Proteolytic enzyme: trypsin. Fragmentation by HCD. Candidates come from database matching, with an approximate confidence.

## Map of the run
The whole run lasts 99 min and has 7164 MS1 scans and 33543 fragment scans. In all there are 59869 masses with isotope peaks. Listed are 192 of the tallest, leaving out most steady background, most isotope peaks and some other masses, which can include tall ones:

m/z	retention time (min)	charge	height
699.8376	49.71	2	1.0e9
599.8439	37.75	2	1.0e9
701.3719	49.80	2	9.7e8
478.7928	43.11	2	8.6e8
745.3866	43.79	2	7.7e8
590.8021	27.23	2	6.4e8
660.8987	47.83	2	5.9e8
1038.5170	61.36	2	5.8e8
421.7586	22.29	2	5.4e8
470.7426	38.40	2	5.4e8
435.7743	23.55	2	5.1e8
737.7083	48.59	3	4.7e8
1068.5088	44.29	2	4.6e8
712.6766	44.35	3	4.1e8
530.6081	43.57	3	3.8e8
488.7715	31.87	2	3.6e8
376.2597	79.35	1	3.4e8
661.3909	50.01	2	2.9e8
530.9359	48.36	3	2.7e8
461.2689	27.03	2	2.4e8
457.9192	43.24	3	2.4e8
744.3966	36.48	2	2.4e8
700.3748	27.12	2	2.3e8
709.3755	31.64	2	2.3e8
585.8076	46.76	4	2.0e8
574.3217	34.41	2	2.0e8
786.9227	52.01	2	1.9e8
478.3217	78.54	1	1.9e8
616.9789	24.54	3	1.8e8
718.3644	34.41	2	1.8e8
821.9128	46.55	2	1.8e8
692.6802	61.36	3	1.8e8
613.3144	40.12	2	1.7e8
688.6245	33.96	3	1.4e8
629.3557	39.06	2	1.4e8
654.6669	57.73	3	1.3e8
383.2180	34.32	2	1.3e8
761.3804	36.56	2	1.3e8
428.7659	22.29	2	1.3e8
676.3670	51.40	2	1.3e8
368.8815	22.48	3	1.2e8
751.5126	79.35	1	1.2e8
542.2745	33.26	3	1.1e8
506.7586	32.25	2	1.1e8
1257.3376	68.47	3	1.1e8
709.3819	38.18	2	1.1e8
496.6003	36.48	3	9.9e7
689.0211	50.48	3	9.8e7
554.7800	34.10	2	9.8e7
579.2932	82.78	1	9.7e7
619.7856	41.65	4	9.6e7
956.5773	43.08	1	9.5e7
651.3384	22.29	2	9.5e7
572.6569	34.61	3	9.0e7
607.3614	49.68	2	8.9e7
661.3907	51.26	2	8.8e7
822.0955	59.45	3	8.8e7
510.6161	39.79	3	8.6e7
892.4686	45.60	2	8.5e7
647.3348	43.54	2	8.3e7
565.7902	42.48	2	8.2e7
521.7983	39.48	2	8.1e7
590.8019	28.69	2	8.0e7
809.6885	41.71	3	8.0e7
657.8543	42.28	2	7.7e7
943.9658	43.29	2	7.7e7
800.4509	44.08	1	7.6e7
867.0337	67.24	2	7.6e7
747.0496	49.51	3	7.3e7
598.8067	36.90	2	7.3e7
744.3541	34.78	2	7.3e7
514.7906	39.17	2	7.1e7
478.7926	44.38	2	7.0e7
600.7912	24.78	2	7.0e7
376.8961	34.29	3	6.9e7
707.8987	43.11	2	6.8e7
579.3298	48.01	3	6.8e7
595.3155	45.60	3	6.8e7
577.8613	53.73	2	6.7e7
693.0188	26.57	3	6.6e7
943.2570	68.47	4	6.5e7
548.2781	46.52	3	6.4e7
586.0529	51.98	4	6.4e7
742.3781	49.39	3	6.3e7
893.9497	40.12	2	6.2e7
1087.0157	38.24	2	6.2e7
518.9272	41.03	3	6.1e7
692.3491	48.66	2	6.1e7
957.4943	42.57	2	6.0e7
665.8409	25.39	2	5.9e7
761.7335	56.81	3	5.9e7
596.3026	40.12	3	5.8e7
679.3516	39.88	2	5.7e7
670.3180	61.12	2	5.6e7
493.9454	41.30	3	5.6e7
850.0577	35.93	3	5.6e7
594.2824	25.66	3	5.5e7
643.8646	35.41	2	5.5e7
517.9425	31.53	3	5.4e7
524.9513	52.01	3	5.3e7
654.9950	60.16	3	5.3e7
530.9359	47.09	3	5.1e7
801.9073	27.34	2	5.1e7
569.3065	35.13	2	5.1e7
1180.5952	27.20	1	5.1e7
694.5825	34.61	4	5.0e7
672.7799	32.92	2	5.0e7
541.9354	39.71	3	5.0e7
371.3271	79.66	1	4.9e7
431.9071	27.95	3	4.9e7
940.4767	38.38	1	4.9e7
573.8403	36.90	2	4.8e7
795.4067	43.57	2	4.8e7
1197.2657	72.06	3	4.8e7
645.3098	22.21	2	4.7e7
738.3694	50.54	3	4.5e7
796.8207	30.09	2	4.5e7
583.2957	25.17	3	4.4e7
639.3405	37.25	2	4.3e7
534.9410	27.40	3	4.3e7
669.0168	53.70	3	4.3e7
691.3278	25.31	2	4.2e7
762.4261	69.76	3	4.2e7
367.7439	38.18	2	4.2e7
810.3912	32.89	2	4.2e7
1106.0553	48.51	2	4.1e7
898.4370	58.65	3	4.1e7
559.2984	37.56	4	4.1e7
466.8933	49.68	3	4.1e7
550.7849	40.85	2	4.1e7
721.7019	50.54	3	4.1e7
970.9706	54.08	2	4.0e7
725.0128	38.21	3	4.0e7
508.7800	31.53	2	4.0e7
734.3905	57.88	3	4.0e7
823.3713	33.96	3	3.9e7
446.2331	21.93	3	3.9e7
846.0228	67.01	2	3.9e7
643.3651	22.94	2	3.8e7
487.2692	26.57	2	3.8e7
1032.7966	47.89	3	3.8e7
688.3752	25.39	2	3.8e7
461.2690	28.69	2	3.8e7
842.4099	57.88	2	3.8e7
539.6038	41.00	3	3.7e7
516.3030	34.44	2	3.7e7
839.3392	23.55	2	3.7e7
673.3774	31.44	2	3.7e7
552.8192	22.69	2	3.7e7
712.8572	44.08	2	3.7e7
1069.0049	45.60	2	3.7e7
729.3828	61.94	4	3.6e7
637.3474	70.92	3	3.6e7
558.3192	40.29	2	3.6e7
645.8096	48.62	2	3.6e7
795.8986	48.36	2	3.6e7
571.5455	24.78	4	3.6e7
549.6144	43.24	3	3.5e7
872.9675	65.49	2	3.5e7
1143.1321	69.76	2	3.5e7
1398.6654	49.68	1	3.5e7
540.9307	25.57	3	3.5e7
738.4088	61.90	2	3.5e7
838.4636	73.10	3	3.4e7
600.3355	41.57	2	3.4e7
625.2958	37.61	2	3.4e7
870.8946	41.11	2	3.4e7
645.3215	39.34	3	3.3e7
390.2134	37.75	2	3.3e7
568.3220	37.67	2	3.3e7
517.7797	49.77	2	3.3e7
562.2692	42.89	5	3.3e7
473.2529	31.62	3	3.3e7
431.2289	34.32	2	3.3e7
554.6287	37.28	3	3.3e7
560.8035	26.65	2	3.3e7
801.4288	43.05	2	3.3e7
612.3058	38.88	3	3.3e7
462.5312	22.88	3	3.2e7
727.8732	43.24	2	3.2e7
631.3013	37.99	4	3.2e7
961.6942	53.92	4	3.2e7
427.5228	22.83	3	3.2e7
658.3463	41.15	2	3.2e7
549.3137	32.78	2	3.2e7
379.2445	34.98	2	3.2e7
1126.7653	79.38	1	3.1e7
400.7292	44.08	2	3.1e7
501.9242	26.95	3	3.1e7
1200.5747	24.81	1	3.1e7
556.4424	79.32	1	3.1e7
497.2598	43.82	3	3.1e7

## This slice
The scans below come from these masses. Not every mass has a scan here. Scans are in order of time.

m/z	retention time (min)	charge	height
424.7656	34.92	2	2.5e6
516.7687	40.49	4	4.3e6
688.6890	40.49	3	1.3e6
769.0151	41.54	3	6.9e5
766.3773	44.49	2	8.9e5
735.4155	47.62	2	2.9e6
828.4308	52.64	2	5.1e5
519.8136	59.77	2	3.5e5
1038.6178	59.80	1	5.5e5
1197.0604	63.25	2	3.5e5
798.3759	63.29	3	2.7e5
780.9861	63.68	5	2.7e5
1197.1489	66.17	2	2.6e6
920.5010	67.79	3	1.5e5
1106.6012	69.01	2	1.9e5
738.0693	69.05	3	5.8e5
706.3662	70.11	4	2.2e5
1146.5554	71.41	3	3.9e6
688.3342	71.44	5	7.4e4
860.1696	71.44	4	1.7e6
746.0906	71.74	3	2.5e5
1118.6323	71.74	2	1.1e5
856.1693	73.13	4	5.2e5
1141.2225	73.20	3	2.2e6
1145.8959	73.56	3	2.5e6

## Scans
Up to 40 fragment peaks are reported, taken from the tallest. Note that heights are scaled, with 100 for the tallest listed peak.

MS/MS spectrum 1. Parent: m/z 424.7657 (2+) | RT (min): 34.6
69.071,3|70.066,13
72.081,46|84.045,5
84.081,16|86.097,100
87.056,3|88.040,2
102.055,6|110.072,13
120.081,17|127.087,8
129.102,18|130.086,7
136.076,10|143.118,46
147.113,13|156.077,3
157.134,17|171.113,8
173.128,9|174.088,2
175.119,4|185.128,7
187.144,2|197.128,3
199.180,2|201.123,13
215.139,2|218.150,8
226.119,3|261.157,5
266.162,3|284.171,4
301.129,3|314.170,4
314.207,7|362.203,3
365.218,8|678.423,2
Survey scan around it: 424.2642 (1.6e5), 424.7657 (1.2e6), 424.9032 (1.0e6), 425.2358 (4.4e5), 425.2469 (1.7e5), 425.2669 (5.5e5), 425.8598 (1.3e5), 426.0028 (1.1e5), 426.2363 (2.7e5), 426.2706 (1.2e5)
Ion assignments:
* 147.113 = y1 +K
* 218.150 = y2 +A
* 365.218 = y3 +F
* 678.423 = y6 +SLI
* 171.113 = b2 +AV
* 129.102 = y1-H2O
* 130.086 = y1-NH3
* 201.123 = y2-NH3
* 143.118 = a2
* 314.207 = internal SLI
* 72.081 = imm. V
* 84.081 = imm. K-NH3
* 86.097 = imm. L/I
* 120.081 = imm. F
Likeliest peptide: AVSLIFAK, probability 85%; else another sequence or form, probability 15%

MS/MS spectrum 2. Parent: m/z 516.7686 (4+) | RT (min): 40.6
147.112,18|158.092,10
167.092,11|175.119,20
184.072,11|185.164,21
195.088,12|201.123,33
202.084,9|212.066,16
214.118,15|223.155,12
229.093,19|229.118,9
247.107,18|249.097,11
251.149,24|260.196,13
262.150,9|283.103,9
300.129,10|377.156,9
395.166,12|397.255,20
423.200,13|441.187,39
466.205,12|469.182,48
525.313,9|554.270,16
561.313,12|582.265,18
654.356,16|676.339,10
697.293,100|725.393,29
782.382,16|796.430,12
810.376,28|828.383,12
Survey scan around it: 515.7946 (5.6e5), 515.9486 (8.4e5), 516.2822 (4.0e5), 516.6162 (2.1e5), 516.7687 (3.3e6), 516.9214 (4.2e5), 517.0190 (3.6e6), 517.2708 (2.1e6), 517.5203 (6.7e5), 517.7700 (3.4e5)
Ion assignments:
* 147.112 = y1 +K
* 260.196 = y2 +L
* 397.255 = y3 +H
* 525.313 = y4 +Q
* 654.356 = y5 +E
* 725.393 = y6 +A
* 796.430 = y7 +A
* 828.383 = b7
* 469.182 = b4-H2O
* 582.265 = b5-H2O
* 697.293 = b6-H2O
* 810.376 = b7-H2O
* 167.092 = internal GH-CO
* 195.088 = internal GH
* 201.123 = internal ID-CO
* 214.118 = internal VN
* 223.155 = internal HI-CO
* 229.093 = internal NN
* 229.118 = internal ID
* 251.149 = internal HI
* 300.129 = internal NNA
* 377.156 = internal EQH-H2O
* 395.166 = internal EQH
* 423.200 = internal GHID
* 466.205 = internal AEQH
Likeliest peptide: EYGHIDILVNNAAEQHLK, probability 90%

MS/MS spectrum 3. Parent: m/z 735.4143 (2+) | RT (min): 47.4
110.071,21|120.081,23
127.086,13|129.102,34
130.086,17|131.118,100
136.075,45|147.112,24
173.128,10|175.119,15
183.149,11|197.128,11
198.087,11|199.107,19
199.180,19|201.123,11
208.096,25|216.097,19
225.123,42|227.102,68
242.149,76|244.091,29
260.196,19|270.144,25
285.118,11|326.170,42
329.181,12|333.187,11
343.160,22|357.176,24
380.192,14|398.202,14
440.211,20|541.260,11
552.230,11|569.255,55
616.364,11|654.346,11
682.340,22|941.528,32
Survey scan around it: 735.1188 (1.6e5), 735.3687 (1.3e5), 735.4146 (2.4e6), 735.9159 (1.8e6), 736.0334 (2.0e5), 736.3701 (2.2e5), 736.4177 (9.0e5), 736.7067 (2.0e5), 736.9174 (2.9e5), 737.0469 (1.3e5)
Ion assignments:
* 147.112 = y1 +K
* 260.196 = y2 +I
* 616.364 = y5 +NEI
* 941.528 = y8 +PEV
* 242.149 = b2 +LQ
* 329.181 = b3 +S
* 129.102 = y1-H2O
* 130.086 = y1-NH3
* 225.123 = b2-NH3
* 398.202 = b4-H2O
* 326.170 = internal PEV
* 343.160 = internal EVN
* 357.176 = internal NEI
* 440.211 = internal PEVN
* 569.255 = internal PEVNE
* 682.340 = internal PEVNEI
Likeliest peptide: LQSSLPEVNEIIK, probability 99%

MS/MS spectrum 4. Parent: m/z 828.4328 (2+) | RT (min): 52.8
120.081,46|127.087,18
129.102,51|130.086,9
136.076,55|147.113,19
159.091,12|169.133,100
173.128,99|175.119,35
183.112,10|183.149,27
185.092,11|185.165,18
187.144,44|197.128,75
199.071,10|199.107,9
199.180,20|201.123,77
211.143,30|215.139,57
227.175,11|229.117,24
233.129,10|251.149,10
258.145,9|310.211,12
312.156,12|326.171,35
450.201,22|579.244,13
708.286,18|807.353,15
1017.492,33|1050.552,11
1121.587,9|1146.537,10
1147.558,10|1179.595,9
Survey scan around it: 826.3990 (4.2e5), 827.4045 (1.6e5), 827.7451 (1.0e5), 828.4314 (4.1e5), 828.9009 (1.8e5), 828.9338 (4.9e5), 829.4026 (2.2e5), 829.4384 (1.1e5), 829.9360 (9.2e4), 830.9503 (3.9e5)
Ion assignments:
* 147.113 = y1 +K
* 450.201 = y3 +C(pam)E
* 579.244 = y4 +E
* 708.286 = y5 +E
* 807.353 = y6 +V
* 1017.492 = y8 +PL
* 1146.537 = y9 +E
* 201.123 = b2 +SL
* 129.102 = y1-H2O
* 130.086 = y1-NH3
* 258.145 = y2-H2O
* 183.112 = b2-H2O
* 173.128 = a2
* 310.211 = internal LPV
* 326.171 = internal PVE
Likeliest peptide: SLLPVEPLVEEC(pam)EK, probability 75%; else another sequence or form, probability 25%

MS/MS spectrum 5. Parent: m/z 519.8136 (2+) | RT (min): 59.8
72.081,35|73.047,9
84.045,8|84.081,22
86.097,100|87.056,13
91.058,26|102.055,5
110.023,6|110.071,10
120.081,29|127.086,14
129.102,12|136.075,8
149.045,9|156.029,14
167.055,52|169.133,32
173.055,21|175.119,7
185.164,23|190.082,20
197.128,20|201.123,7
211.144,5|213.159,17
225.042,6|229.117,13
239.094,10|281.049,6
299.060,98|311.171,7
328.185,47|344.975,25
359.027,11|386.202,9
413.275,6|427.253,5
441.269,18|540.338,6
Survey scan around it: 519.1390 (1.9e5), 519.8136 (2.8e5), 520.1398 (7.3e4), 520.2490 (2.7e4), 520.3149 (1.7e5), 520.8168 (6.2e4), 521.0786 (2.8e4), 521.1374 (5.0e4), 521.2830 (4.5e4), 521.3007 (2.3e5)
Ion assignments:
* 190.082 = y2 +NG
* 386.202 = y4 +PV
* 213.159 = b2 +LV
* 328.185 = b3 +D
* 441.269 = b4 +L
* 540.338 = b5 +V
* 173.055 = y2-NH3
* 185.164 = a2
* 413.275 = a4
* 311.171 = internal PVN
* 427.253 = internal VDLV
* 72.081 = imm. V
* 86.097 = imm. L/I
* 87.056 = imm. N
Likeliest peptide: LVDLVIPVNG, probability 99%

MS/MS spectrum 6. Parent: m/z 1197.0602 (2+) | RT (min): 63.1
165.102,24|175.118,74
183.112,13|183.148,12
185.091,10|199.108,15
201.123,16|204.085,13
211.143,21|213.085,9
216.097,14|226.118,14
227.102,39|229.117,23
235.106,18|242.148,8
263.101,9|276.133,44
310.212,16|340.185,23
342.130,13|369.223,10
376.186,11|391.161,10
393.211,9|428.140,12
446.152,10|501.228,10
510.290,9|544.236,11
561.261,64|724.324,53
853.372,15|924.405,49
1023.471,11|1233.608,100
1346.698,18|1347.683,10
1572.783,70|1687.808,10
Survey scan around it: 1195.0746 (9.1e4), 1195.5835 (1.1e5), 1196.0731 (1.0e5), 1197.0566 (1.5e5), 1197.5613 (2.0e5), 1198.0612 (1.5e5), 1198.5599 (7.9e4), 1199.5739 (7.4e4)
Ion assignments:
* 175.118 = y1 +R
* 561.261 = y5
* 724.324 = y6 +Y
* 853.372 = y7 +E
* 924.405 = y8 +A
* 1023.471 = y9 +V
* 1233.608 = y11 +PL
* 1346.698 = y12 +L
* 1572.783 = y14 +PE
* 1687.808 = y15 +D
* 229.117 = b2 +LD
* 376.186 = b3 +F
* 544.236 = y5-NH3
* 201.123 = a2
* 183.148 = internal LP-CO
* 185.091 = internal PS
* 199.108 = internal PE-CO
* 211.143 = internal LP
* 213.085 = internal DP
* 216.097 = internal QS
* 227.102 = internal PE
* 235.106 = internal DF-CO
* 263.101 = internal DF
* 276.133 = internal FQ
* 310.212 = internal PLV
* 340.185 = internal PEL
* 342.130 = internal DPE
* 391.161 = internal DFQ
* 446.152 = internal QSDD
* 510.290 = internal PLVAE
Likeliest peptide: LDFQSDDPELPLVAEYPSSDR, probability 99%

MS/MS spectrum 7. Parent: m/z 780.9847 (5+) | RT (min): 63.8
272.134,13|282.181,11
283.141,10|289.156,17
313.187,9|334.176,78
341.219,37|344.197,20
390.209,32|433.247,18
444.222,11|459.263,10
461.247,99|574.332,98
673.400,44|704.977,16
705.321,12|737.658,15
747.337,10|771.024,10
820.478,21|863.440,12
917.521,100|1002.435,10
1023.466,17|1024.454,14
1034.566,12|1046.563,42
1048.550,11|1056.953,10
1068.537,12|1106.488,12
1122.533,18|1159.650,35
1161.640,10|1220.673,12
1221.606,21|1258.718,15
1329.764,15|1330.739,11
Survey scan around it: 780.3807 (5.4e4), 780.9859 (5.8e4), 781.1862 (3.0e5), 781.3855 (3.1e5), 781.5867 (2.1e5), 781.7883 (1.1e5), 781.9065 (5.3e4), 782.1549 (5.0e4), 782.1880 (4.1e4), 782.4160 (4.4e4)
Ion assignments:
* 390.209 = y3 +TNR
* 461.247 = y4 +A
* 574.332 = y5 +I
* 673.400 = y6 +V
* 820.478 = y7 +F
* 917.521 = y8 +P
* 459.263 = y8 2+
* 1046.563 = y9 +E
* 1159.650 = y10 +I
* 1258.718 = y11 +V
* 1329.764 = y12 +A
* 334.176 = b3 +AYV
* 433.247 = b4 +V
* 272.134 = y2-NH3
* 444.222 = y4-NH3
* 313.187 = internal VVN
* 344.197 = internal PFV
Likeliest peptide: AYVVVNDSC(cam)YHQLM(ox)SHWLNTHAVIEPFVIATNR, probability 90%

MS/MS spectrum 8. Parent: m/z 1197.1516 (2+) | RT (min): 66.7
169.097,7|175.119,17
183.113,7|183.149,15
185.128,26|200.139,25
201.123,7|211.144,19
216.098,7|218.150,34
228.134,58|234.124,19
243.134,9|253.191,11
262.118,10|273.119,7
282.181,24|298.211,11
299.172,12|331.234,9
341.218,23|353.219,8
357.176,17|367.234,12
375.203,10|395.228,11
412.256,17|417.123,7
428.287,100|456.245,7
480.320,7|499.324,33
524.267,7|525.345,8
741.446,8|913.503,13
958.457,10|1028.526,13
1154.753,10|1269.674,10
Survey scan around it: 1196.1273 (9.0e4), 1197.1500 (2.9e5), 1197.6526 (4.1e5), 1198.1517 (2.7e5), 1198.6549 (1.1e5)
Ion assignments:
* 218.150 = y2 +AK
* 331.234 = y3 +L
* 428.287 = y4 +P
* 499.324 = y5 +A
* 741.446 = y7 +EI
* 913.503 = y9 +GD
* 1028.526 = y10 +D
* 1269.674 = y13 +AGI
* 185.128 = b2 +AL
* 298.211 = b3 +L
* 412.256 = b4 +N
* 525.345 = b5 +L
* 200.139 = y2-H2O
* 201.123 = y2-NH3
* 395.228 = b4-NH3
* 169.097 = internal AP
* 183.149 = internal PL-CO
* 211.144 = internal PL
* 228.134 = internal LN
* 243.134 = internal LE
* 273.119 = internal TGN
* 282.181 = internal IAP
* 341.218 = internal LLN
* 353.219 = internal APLA
* 357.176 = internal NLE
* 417.123 = internal DGDE
* 456.245 = internal NLEV
Likeliest peptide: ALLNLEVTGNVAGIDGDEIAPLAK, probability 99%

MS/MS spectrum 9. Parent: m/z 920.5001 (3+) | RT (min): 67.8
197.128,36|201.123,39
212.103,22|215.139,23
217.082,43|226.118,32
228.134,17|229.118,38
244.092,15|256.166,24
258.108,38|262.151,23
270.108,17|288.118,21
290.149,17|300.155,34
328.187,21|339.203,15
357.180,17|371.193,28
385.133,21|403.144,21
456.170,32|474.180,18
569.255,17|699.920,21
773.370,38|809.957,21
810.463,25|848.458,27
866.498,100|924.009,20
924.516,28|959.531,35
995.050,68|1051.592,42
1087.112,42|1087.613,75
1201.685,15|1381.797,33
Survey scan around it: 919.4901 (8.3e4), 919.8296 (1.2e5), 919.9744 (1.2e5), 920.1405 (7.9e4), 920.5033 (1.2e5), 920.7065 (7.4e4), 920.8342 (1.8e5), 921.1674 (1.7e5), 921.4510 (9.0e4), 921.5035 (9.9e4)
Ion assignments:
* 848.458 = y8
* 699.920 = y13 2+
* 809.957 = y15 2+ +GY
* 866.498 = y16 2+ +I
* 924.009 = y17 2+ +D
* 959.531 = y18 2+ +A
* 995.050 = y19 2+ +A
* 1051.592 = y20 2+ +I
* 1087.112 = y21 2+ +A
* 217.082 = b2 +SE
* 288.118 = b3 +A
* 403.144 = b4 +D
* 474.180 = b5 +A
* 1381.797 = y13-NH3
* 270.108 = b3-H2O
* 385.133 = b4-H2O
* 456.170 = b5-H2O
* 569.255 = b6-H2O
* 197.128 = internal PV
* 201.123 = internal DI-CO
* 228.134 = internal LGG
* 229.118 = internal DI
* 256.166 = internal ALA
* 258.108 = internal ADA
* 300.155 = internal DAL
* 371.193 = internal ADAL
* 810.463 = y15 2+ M+1
* 924.516 = y17 2+ M+1
* 1087.613 = y21 2+ M+1
Likeliest peptide: SEADALAIAADIGYPVVVRPSYVLGGR, probability 99%

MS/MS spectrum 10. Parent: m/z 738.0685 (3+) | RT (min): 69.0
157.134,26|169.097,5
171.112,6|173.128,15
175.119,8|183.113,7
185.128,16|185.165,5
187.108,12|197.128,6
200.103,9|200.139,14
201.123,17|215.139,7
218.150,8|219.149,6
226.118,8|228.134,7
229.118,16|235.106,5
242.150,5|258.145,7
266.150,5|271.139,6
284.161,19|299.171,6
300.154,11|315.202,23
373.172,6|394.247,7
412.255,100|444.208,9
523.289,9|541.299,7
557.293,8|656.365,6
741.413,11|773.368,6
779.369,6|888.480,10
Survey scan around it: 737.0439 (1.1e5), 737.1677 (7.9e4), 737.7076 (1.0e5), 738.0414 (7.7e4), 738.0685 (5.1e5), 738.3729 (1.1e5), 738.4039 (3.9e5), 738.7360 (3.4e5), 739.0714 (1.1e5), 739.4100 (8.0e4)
Ion assignments:
* 218.150 = y2 +AK
* 315.202 = y3 +P
* 412.255 = y4 +P
* 541.299 = y5 +E
* 741.413 = y7 +TV
* 888.480 = y8 +F
* 185.128 = b2 +AL
* 300.154 = b3 +D
* 444.208 = b5 +SG
* 557.293 = b6 +I
* 656.365 = b7 +V
* 200.139 = y2-H2O
* 201.123 = y2-NH3
* 394.247 = y4-H2O
* 523.289 = y5-H2O
* 157.134 = a2
* 169.097 = internal PA
* 171.112 = internal GI
* 200.103 = internal AQ
* 229.118 = internal LD
* 258.145 = internal SGI
* 266.150 = internal PPA
* 271.139 = internal AQA
* 299.171 = internal VAQ
* 373.172 = internal LDSG
Likeliest peptide: ALDSGIVAQAALDVFTVEPPAK, probability 99%

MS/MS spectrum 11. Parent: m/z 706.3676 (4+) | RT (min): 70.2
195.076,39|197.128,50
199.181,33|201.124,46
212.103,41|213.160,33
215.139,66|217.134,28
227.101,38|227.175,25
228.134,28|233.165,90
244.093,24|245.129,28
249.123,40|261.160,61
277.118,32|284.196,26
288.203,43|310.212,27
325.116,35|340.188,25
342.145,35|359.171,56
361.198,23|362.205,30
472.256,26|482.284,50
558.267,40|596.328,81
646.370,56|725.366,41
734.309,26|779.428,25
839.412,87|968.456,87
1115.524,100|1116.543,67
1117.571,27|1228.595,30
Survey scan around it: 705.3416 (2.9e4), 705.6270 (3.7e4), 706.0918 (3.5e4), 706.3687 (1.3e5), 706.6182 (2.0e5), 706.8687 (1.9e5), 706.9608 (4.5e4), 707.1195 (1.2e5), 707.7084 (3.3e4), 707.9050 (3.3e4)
Ion assignments: -
Likeliest peptide: unknown

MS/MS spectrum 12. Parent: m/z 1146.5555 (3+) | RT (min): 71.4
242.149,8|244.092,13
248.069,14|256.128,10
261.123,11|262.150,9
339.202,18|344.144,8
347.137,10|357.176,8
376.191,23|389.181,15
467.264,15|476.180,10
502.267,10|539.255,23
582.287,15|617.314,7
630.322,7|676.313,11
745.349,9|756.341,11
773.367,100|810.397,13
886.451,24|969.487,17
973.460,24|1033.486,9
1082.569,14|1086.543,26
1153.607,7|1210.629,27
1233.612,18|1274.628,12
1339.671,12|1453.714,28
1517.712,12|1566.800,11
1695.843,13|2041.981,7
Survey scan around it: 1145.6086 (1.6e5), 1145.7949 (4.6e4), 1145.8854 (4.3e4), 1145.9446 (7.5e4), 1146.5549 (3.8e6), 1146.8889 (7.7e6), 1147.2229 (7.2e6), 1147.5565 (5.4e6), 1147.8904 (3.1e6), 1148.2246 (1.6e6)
Ion assignments:
* 262.150 = y2 +SR
* 376.191 = y3 +N
* 539.255 = y4 +Y
* 676.313 = y5 +H
* 773.367 = y6 +P
* 886.451 = y7 +L
* 1033.486 = y8 +M(ox)
* 1274.628 = y11 +GAL
* 1517.712 = y13 +NE
* 261.123 = b2 +YP
* 389.181 = b3 +Q
* 502.267 = b4 +L
* 630.322 = b5 +Q
* 745.349 = b6 +D
* 973.460 = b8 +LD
* 1086.543 = b9 +L
* 1233.612 = b10 +F
* 756.341 = y6-NH3
* 969.487 = y8-CH4SO
* 1082.569 = y9-CH4SO
* 1153.607 = y10-CH4SO
* 1210.629 = y11-CH4SO
* 1339.671 = y12-CH4SO
* 1453.714 = y13-CH4SO
* 1566.800 = y14-CH4SO
* 1695.843 = y15-CH4SO
* 2041.981 = y18-CH4SO
* 242.149 = internal QL
* 244.092 = internal QD
* 248.069 = internal SC(cam)
* 339.202 = internal PQL
* 344.144 = internal DLD
* 347.137 = internal VSC(cam)
* 357.176 = internal LQD
* 467.264 = internal PQLQ
* 476.180 = internal SC(cam)VE
* 582.287 = internal PQLQD
Likeliest peptide: YPQLQDLDLFVSC(cam)VEINEGALM(ox)LPHYNSR, probability 98%

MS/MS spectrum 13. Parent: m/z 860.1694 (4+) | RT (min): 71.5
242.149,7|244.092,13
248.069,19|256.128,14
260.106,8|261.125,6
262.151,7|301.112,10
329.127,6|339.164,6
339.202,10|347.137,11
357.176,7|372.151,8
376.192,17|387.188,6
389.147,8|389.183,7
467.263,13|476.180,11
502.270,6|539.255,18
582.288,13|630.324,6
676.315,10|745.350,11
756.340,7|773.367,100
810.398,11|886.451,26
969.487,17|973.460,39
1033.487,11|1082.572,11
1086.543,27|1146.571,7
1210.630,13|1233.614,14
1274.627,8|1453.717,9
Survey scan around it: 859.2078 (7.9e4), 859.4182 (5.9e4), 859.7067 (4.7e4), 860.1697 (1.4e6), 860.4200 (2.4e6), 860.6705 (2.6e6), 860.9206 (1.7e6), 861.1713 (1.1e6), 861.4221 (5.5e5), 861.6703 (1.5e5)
Same neutral mass as scan 12, in a different charge state and at about the same time. The peaks in common include that scan's y2, y3, y4, y5, y6, y7, y8 and y11.
Ion assignments:
* 262.151 = y2 +SR
* 376.192 = y3 +N
* 539.255 = y4 +Y
* 676.315 = y5 +H
* 773.367 = y6 +P
* 387.188 = y6 2+
* 886.451 = y7 +L
* 1033.487 = y8 +M(ox)
* 1146.571 = y9 +L
* 1274.627 = y11 +GA
* 261.125 = b2 +YP
* 389.183 = b3 +Q
* 502.270 = b4 +L
* 630.324 = b5 +Q
* 745.350 = b6 +D
* 973.460 = b8 +LD
* 1086.543 = b9 +L
* 1233.614 = b10 +F
* 756.340 = y6-NH3
* 969.487 = y8-CH4SO
* 1082.572 = y9-CH4SO
* 1210.630 = y11-CH4SO
* 1453.717 = y13-CH4SO
* 372.151 = b3-NH3
* 242.149 = internal QL
* 244.092 = internal QD
* 248.069 = internal SC(cam)
* 260.106 = internal C(cam)V
* 301.112 = internal NEG
* 329.127 = internal VSC(cam)-H2O
* 339.202 = internal PQL
* 347.137 = internal VSC(cam)
* 357.176 = internal LQD
* 389.147 = internal C(cam)VE
* 467.263 = internal PQLQ
* 476.180 = internal SC(cam)VE
* 582.288 = internal PQLQD
Likeliest peptide: YPQLQDLDLFVSC(cam)VEINEGALM(ox)LPHYNSR, probability 99%

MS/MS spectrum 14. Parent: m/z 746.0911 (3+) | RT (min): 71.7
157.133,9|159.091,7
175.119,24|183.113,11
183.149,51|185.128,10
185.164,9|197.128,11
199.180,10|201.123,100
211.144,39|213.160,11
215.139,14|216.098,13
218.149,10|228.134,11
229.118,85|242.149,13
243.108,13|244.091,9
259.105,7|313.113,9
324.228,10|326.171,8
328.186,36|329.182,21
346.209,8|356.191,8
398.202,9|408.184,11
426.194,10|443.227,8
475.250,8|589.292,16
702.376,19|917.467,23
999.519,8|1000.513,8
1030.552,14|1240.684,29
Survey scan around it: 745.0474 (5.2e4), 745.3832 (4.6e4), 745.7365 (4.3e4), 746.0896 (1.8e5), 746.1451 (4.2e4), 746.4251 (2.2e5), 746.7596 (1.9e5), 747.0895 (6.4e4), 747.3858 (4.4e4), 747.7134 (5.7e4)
Ion assignments:
* 218.149 = y2 +AK
* 346.209 = y3 +Q
* 475.250 = y4 +E
* 589.292 = y5 +N
* 702.376 = y6 +L
* 917.467 = y8 +SQ
* 1030.552 = y9 +L
* 1240.684 = y11 +PL
* 229.118 = b2 +DL
* 328.186 = b3 +V
* 329.182 = y3-NH3
* 201.123 = a2
* 157.133 = internal AL-CO
* 183.149 = internal IP-CO
* 185.128 = internal AL
* 185.164 = internal LV-CO
* 211.144 = internal IP
* 213.160 = internal LV
* 216.098 = internal SQ
* 228.134 = internal LN
* 242.149 = internal QL
* 243.108 = internal NGA
* 244.091 = internal NE
* 259.105 = internal SNG
* 324.228 = internal LIP
* 356.191 = internal QLN
* 443.227 = internal SQLN
Likeliest peptide: DLVLSNGALIPLLSQLNEQAK, probability 99%

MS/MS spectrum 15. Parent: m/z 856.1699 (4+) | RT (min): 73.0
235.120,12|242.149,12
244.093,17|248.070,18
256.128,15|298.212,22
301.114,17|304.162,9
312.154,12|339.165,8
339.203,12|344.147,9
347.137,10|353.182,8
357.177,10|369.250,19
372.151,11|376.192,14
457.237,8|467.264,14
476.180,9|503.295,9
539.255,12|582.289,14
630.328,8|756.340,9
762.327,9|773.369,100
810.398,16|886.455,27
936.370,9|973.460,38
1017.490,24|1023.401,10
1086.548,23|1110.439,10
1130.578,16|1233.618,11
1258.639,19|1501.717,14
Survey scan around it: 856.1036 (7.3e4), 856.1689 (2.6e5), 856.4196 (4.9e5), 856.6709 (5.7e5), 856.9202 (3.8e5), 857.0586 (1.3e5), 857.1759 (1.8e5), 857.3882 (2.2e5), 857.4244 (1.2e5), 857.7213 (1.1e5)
Relative to scan 12, this peptide measures about 15.99 Da lighter. Shared peaks include scan 12's b5, b8, b9, b10, y3, y4, y6 and y7. Moved by the same mass: that scan's y8 to 1017.490, y11 to 1258.639, y13 to 1501.717.
Ion assignments:
* 376.192 = y3 +NSR
* 539.255 = y4 +Y
* 773.369 = y6 +PH
* 886.455 = y7 +L
* 1017.490 = y8 +M
* 1130.578 = y9 +L
* 1258.639 = y11 +GA
* 1501.717 = y13 +NE
* 630.328 = b5
* 973.460 = b8 +DLD
* 1086.548 = b9 +L
* 1233.618 = b10 +F
* 756.340 = y6-NH3
* 372.151 = b3-NH3
* 235.120 = internal PH
* 242.149 = internal QL
* 244.093 = internal QD
* 248.070 = internal SC(cam)
* 301.114 = internal NEG
* 339.203 = internal PQL
* 344.147 = internal DLD
* 347.137 = internal VSC(cam)
* 357.177 = internal LQD
* 467.264 = internal PQLQ
* 476.180 = internal SC(cam)VE
* 582.289 = internal PQLQD
Likeliest peptide: YPQLQDLDLFVSC(cam)VEINEGALMLPHYNSR, probability 90%

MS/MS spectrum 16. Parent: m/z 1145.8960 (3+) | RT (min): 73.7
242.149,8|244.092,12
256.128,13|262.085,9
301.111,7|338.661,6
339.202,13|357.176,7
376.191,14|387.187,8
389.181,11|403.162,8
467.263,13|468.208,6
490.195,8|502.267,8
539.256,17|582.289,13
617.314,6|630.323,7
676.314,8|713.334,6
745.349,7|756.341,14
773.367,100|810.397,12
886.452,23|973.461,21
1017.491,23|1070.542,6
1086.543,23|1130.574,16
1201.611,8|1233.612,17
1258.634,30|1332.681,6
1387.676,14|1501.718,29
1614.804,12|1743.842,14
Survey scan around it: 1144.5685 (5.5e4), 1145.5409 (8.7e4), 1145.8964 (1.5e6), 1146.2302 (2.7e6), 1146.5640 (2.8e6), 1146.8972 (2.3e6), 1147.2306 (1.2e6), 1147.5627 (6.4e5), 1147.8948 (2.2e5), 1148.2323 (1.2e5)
Relative to scan 15, this peptide measures about 14.02 Da heavier. Shared peaks include that scan's y3, y4, y6, y7, y8, y9, y11 and y13.
Ion assignments:
* 376.191 = y3 +NSR
* 539.256 = y4 +Y
* 676.314 = y5 +H
* 338.661 = y5 2+
* 773.367 = y6 +P
* 387.187 = y6 2+
* 886.452 = y7 +L
* 1017.491 = y8 +M
* 1130.574 = y9 +L
* 1201.611 = y10 +A
* 1258.634 = y11 +G
* 1387.676 = y12 +E
* 1501.718 = y13 +N
* 1614.804 = y14 +I
* 1743.842 = y15 +E
* 389.181 = b3 +YPQ
* 502.267 = b4 +L
* 630.323 = b5 +Q
* 745.349 = b6 +D
* 973.461 = b8 +LD
* 1086.543 = b9 +L
* 1233.612 = b10 +F
* 1332.681 = b11 +V
* 756.341 = y6-NH3
* 242.149 = internal QL
* 244.092 = internal QD
* 262.085 = internal SC(pam)
* 301.111 = internal NEG
* 339.202 = internal PQL
* 357.176 = internal LQD
* 403.162 = internal C(pam)VE
* 467.263 = internal PQLQ
* 490.195 = internal SC(pam)VE
* 582.289 = internal PQLQD
Likeliest peptide: YPQLQDLDLFVSC(pam)VEINEGALMLPHYNSR, probability 70%; else another sequence or form, probability 30%

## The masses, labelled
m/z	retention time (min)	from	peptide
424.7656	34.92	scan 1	AVSLIFAK
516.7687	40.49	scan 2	EYGHIDILVNNAAEQHLK
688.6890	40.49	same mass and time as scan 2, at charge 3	EYGHIDILVNNAAEQHLK
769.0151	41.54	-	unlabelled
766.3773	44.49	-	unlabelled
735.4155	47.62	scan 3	LQSSLPEVNEIIK
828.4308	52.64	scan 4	SLLPVEPLVEEC(pam)EK (uncertain)
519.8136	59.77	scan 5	LVDLVIPVNG
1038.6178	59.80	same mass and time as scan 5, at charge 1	LVDLVIPVNG
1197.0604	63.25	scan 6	LDFQSDDPELPLVAEYPSSDR
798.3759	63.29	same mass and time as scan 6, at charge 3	LDFQSDDPELPLVAEYPSSDR
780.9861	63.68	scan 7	AYVVVNDSC(cam)YHQLM(ox)SHWLNTHAVIEPFVIATNR
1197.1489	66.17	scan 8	ALLNLEVTGNVAGIDGDEIAPLAK
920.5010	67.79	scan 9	SEADALAIAADIGYPVVVRPSYVLGGR
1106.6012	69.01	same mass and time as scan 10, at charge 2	ALDSGIVAQAALDVFTVEPPAK
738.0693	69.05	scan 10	ALDSGIVAQAALDVFTVEPPAK
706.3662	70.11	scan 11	unlabelled
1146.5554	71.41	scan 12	YPQLQDLDLFVSC(cam)VEINEGALM(ox)LPHYNSR
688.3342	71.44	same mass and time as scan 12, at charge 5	YPQLQDLDLFVSC(cam)VEINEGALM(ox)LPHYNSR
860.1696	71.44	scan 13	YPQLQDLDLFVSC(cam)VEINEGALM(ox)LPHYNSR
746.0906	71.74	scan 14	DLVLSNGALIPLLSQLNEQAK
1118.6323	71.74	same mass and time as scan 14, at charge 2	DLVLSNGALIPLLSQLNEQAK
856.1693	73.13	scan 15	YPQLQDLDLFVSC(cam)VEINEGALMLPHYNSR
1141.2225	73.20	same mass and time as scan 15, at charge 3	YPQLQDLDLFVSC(cam)VEINEGALMLPHYNSR
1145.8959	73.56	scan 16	YPQLQDLDLFVSC(pam)VEINEGALMLPHYNSR (uncertain)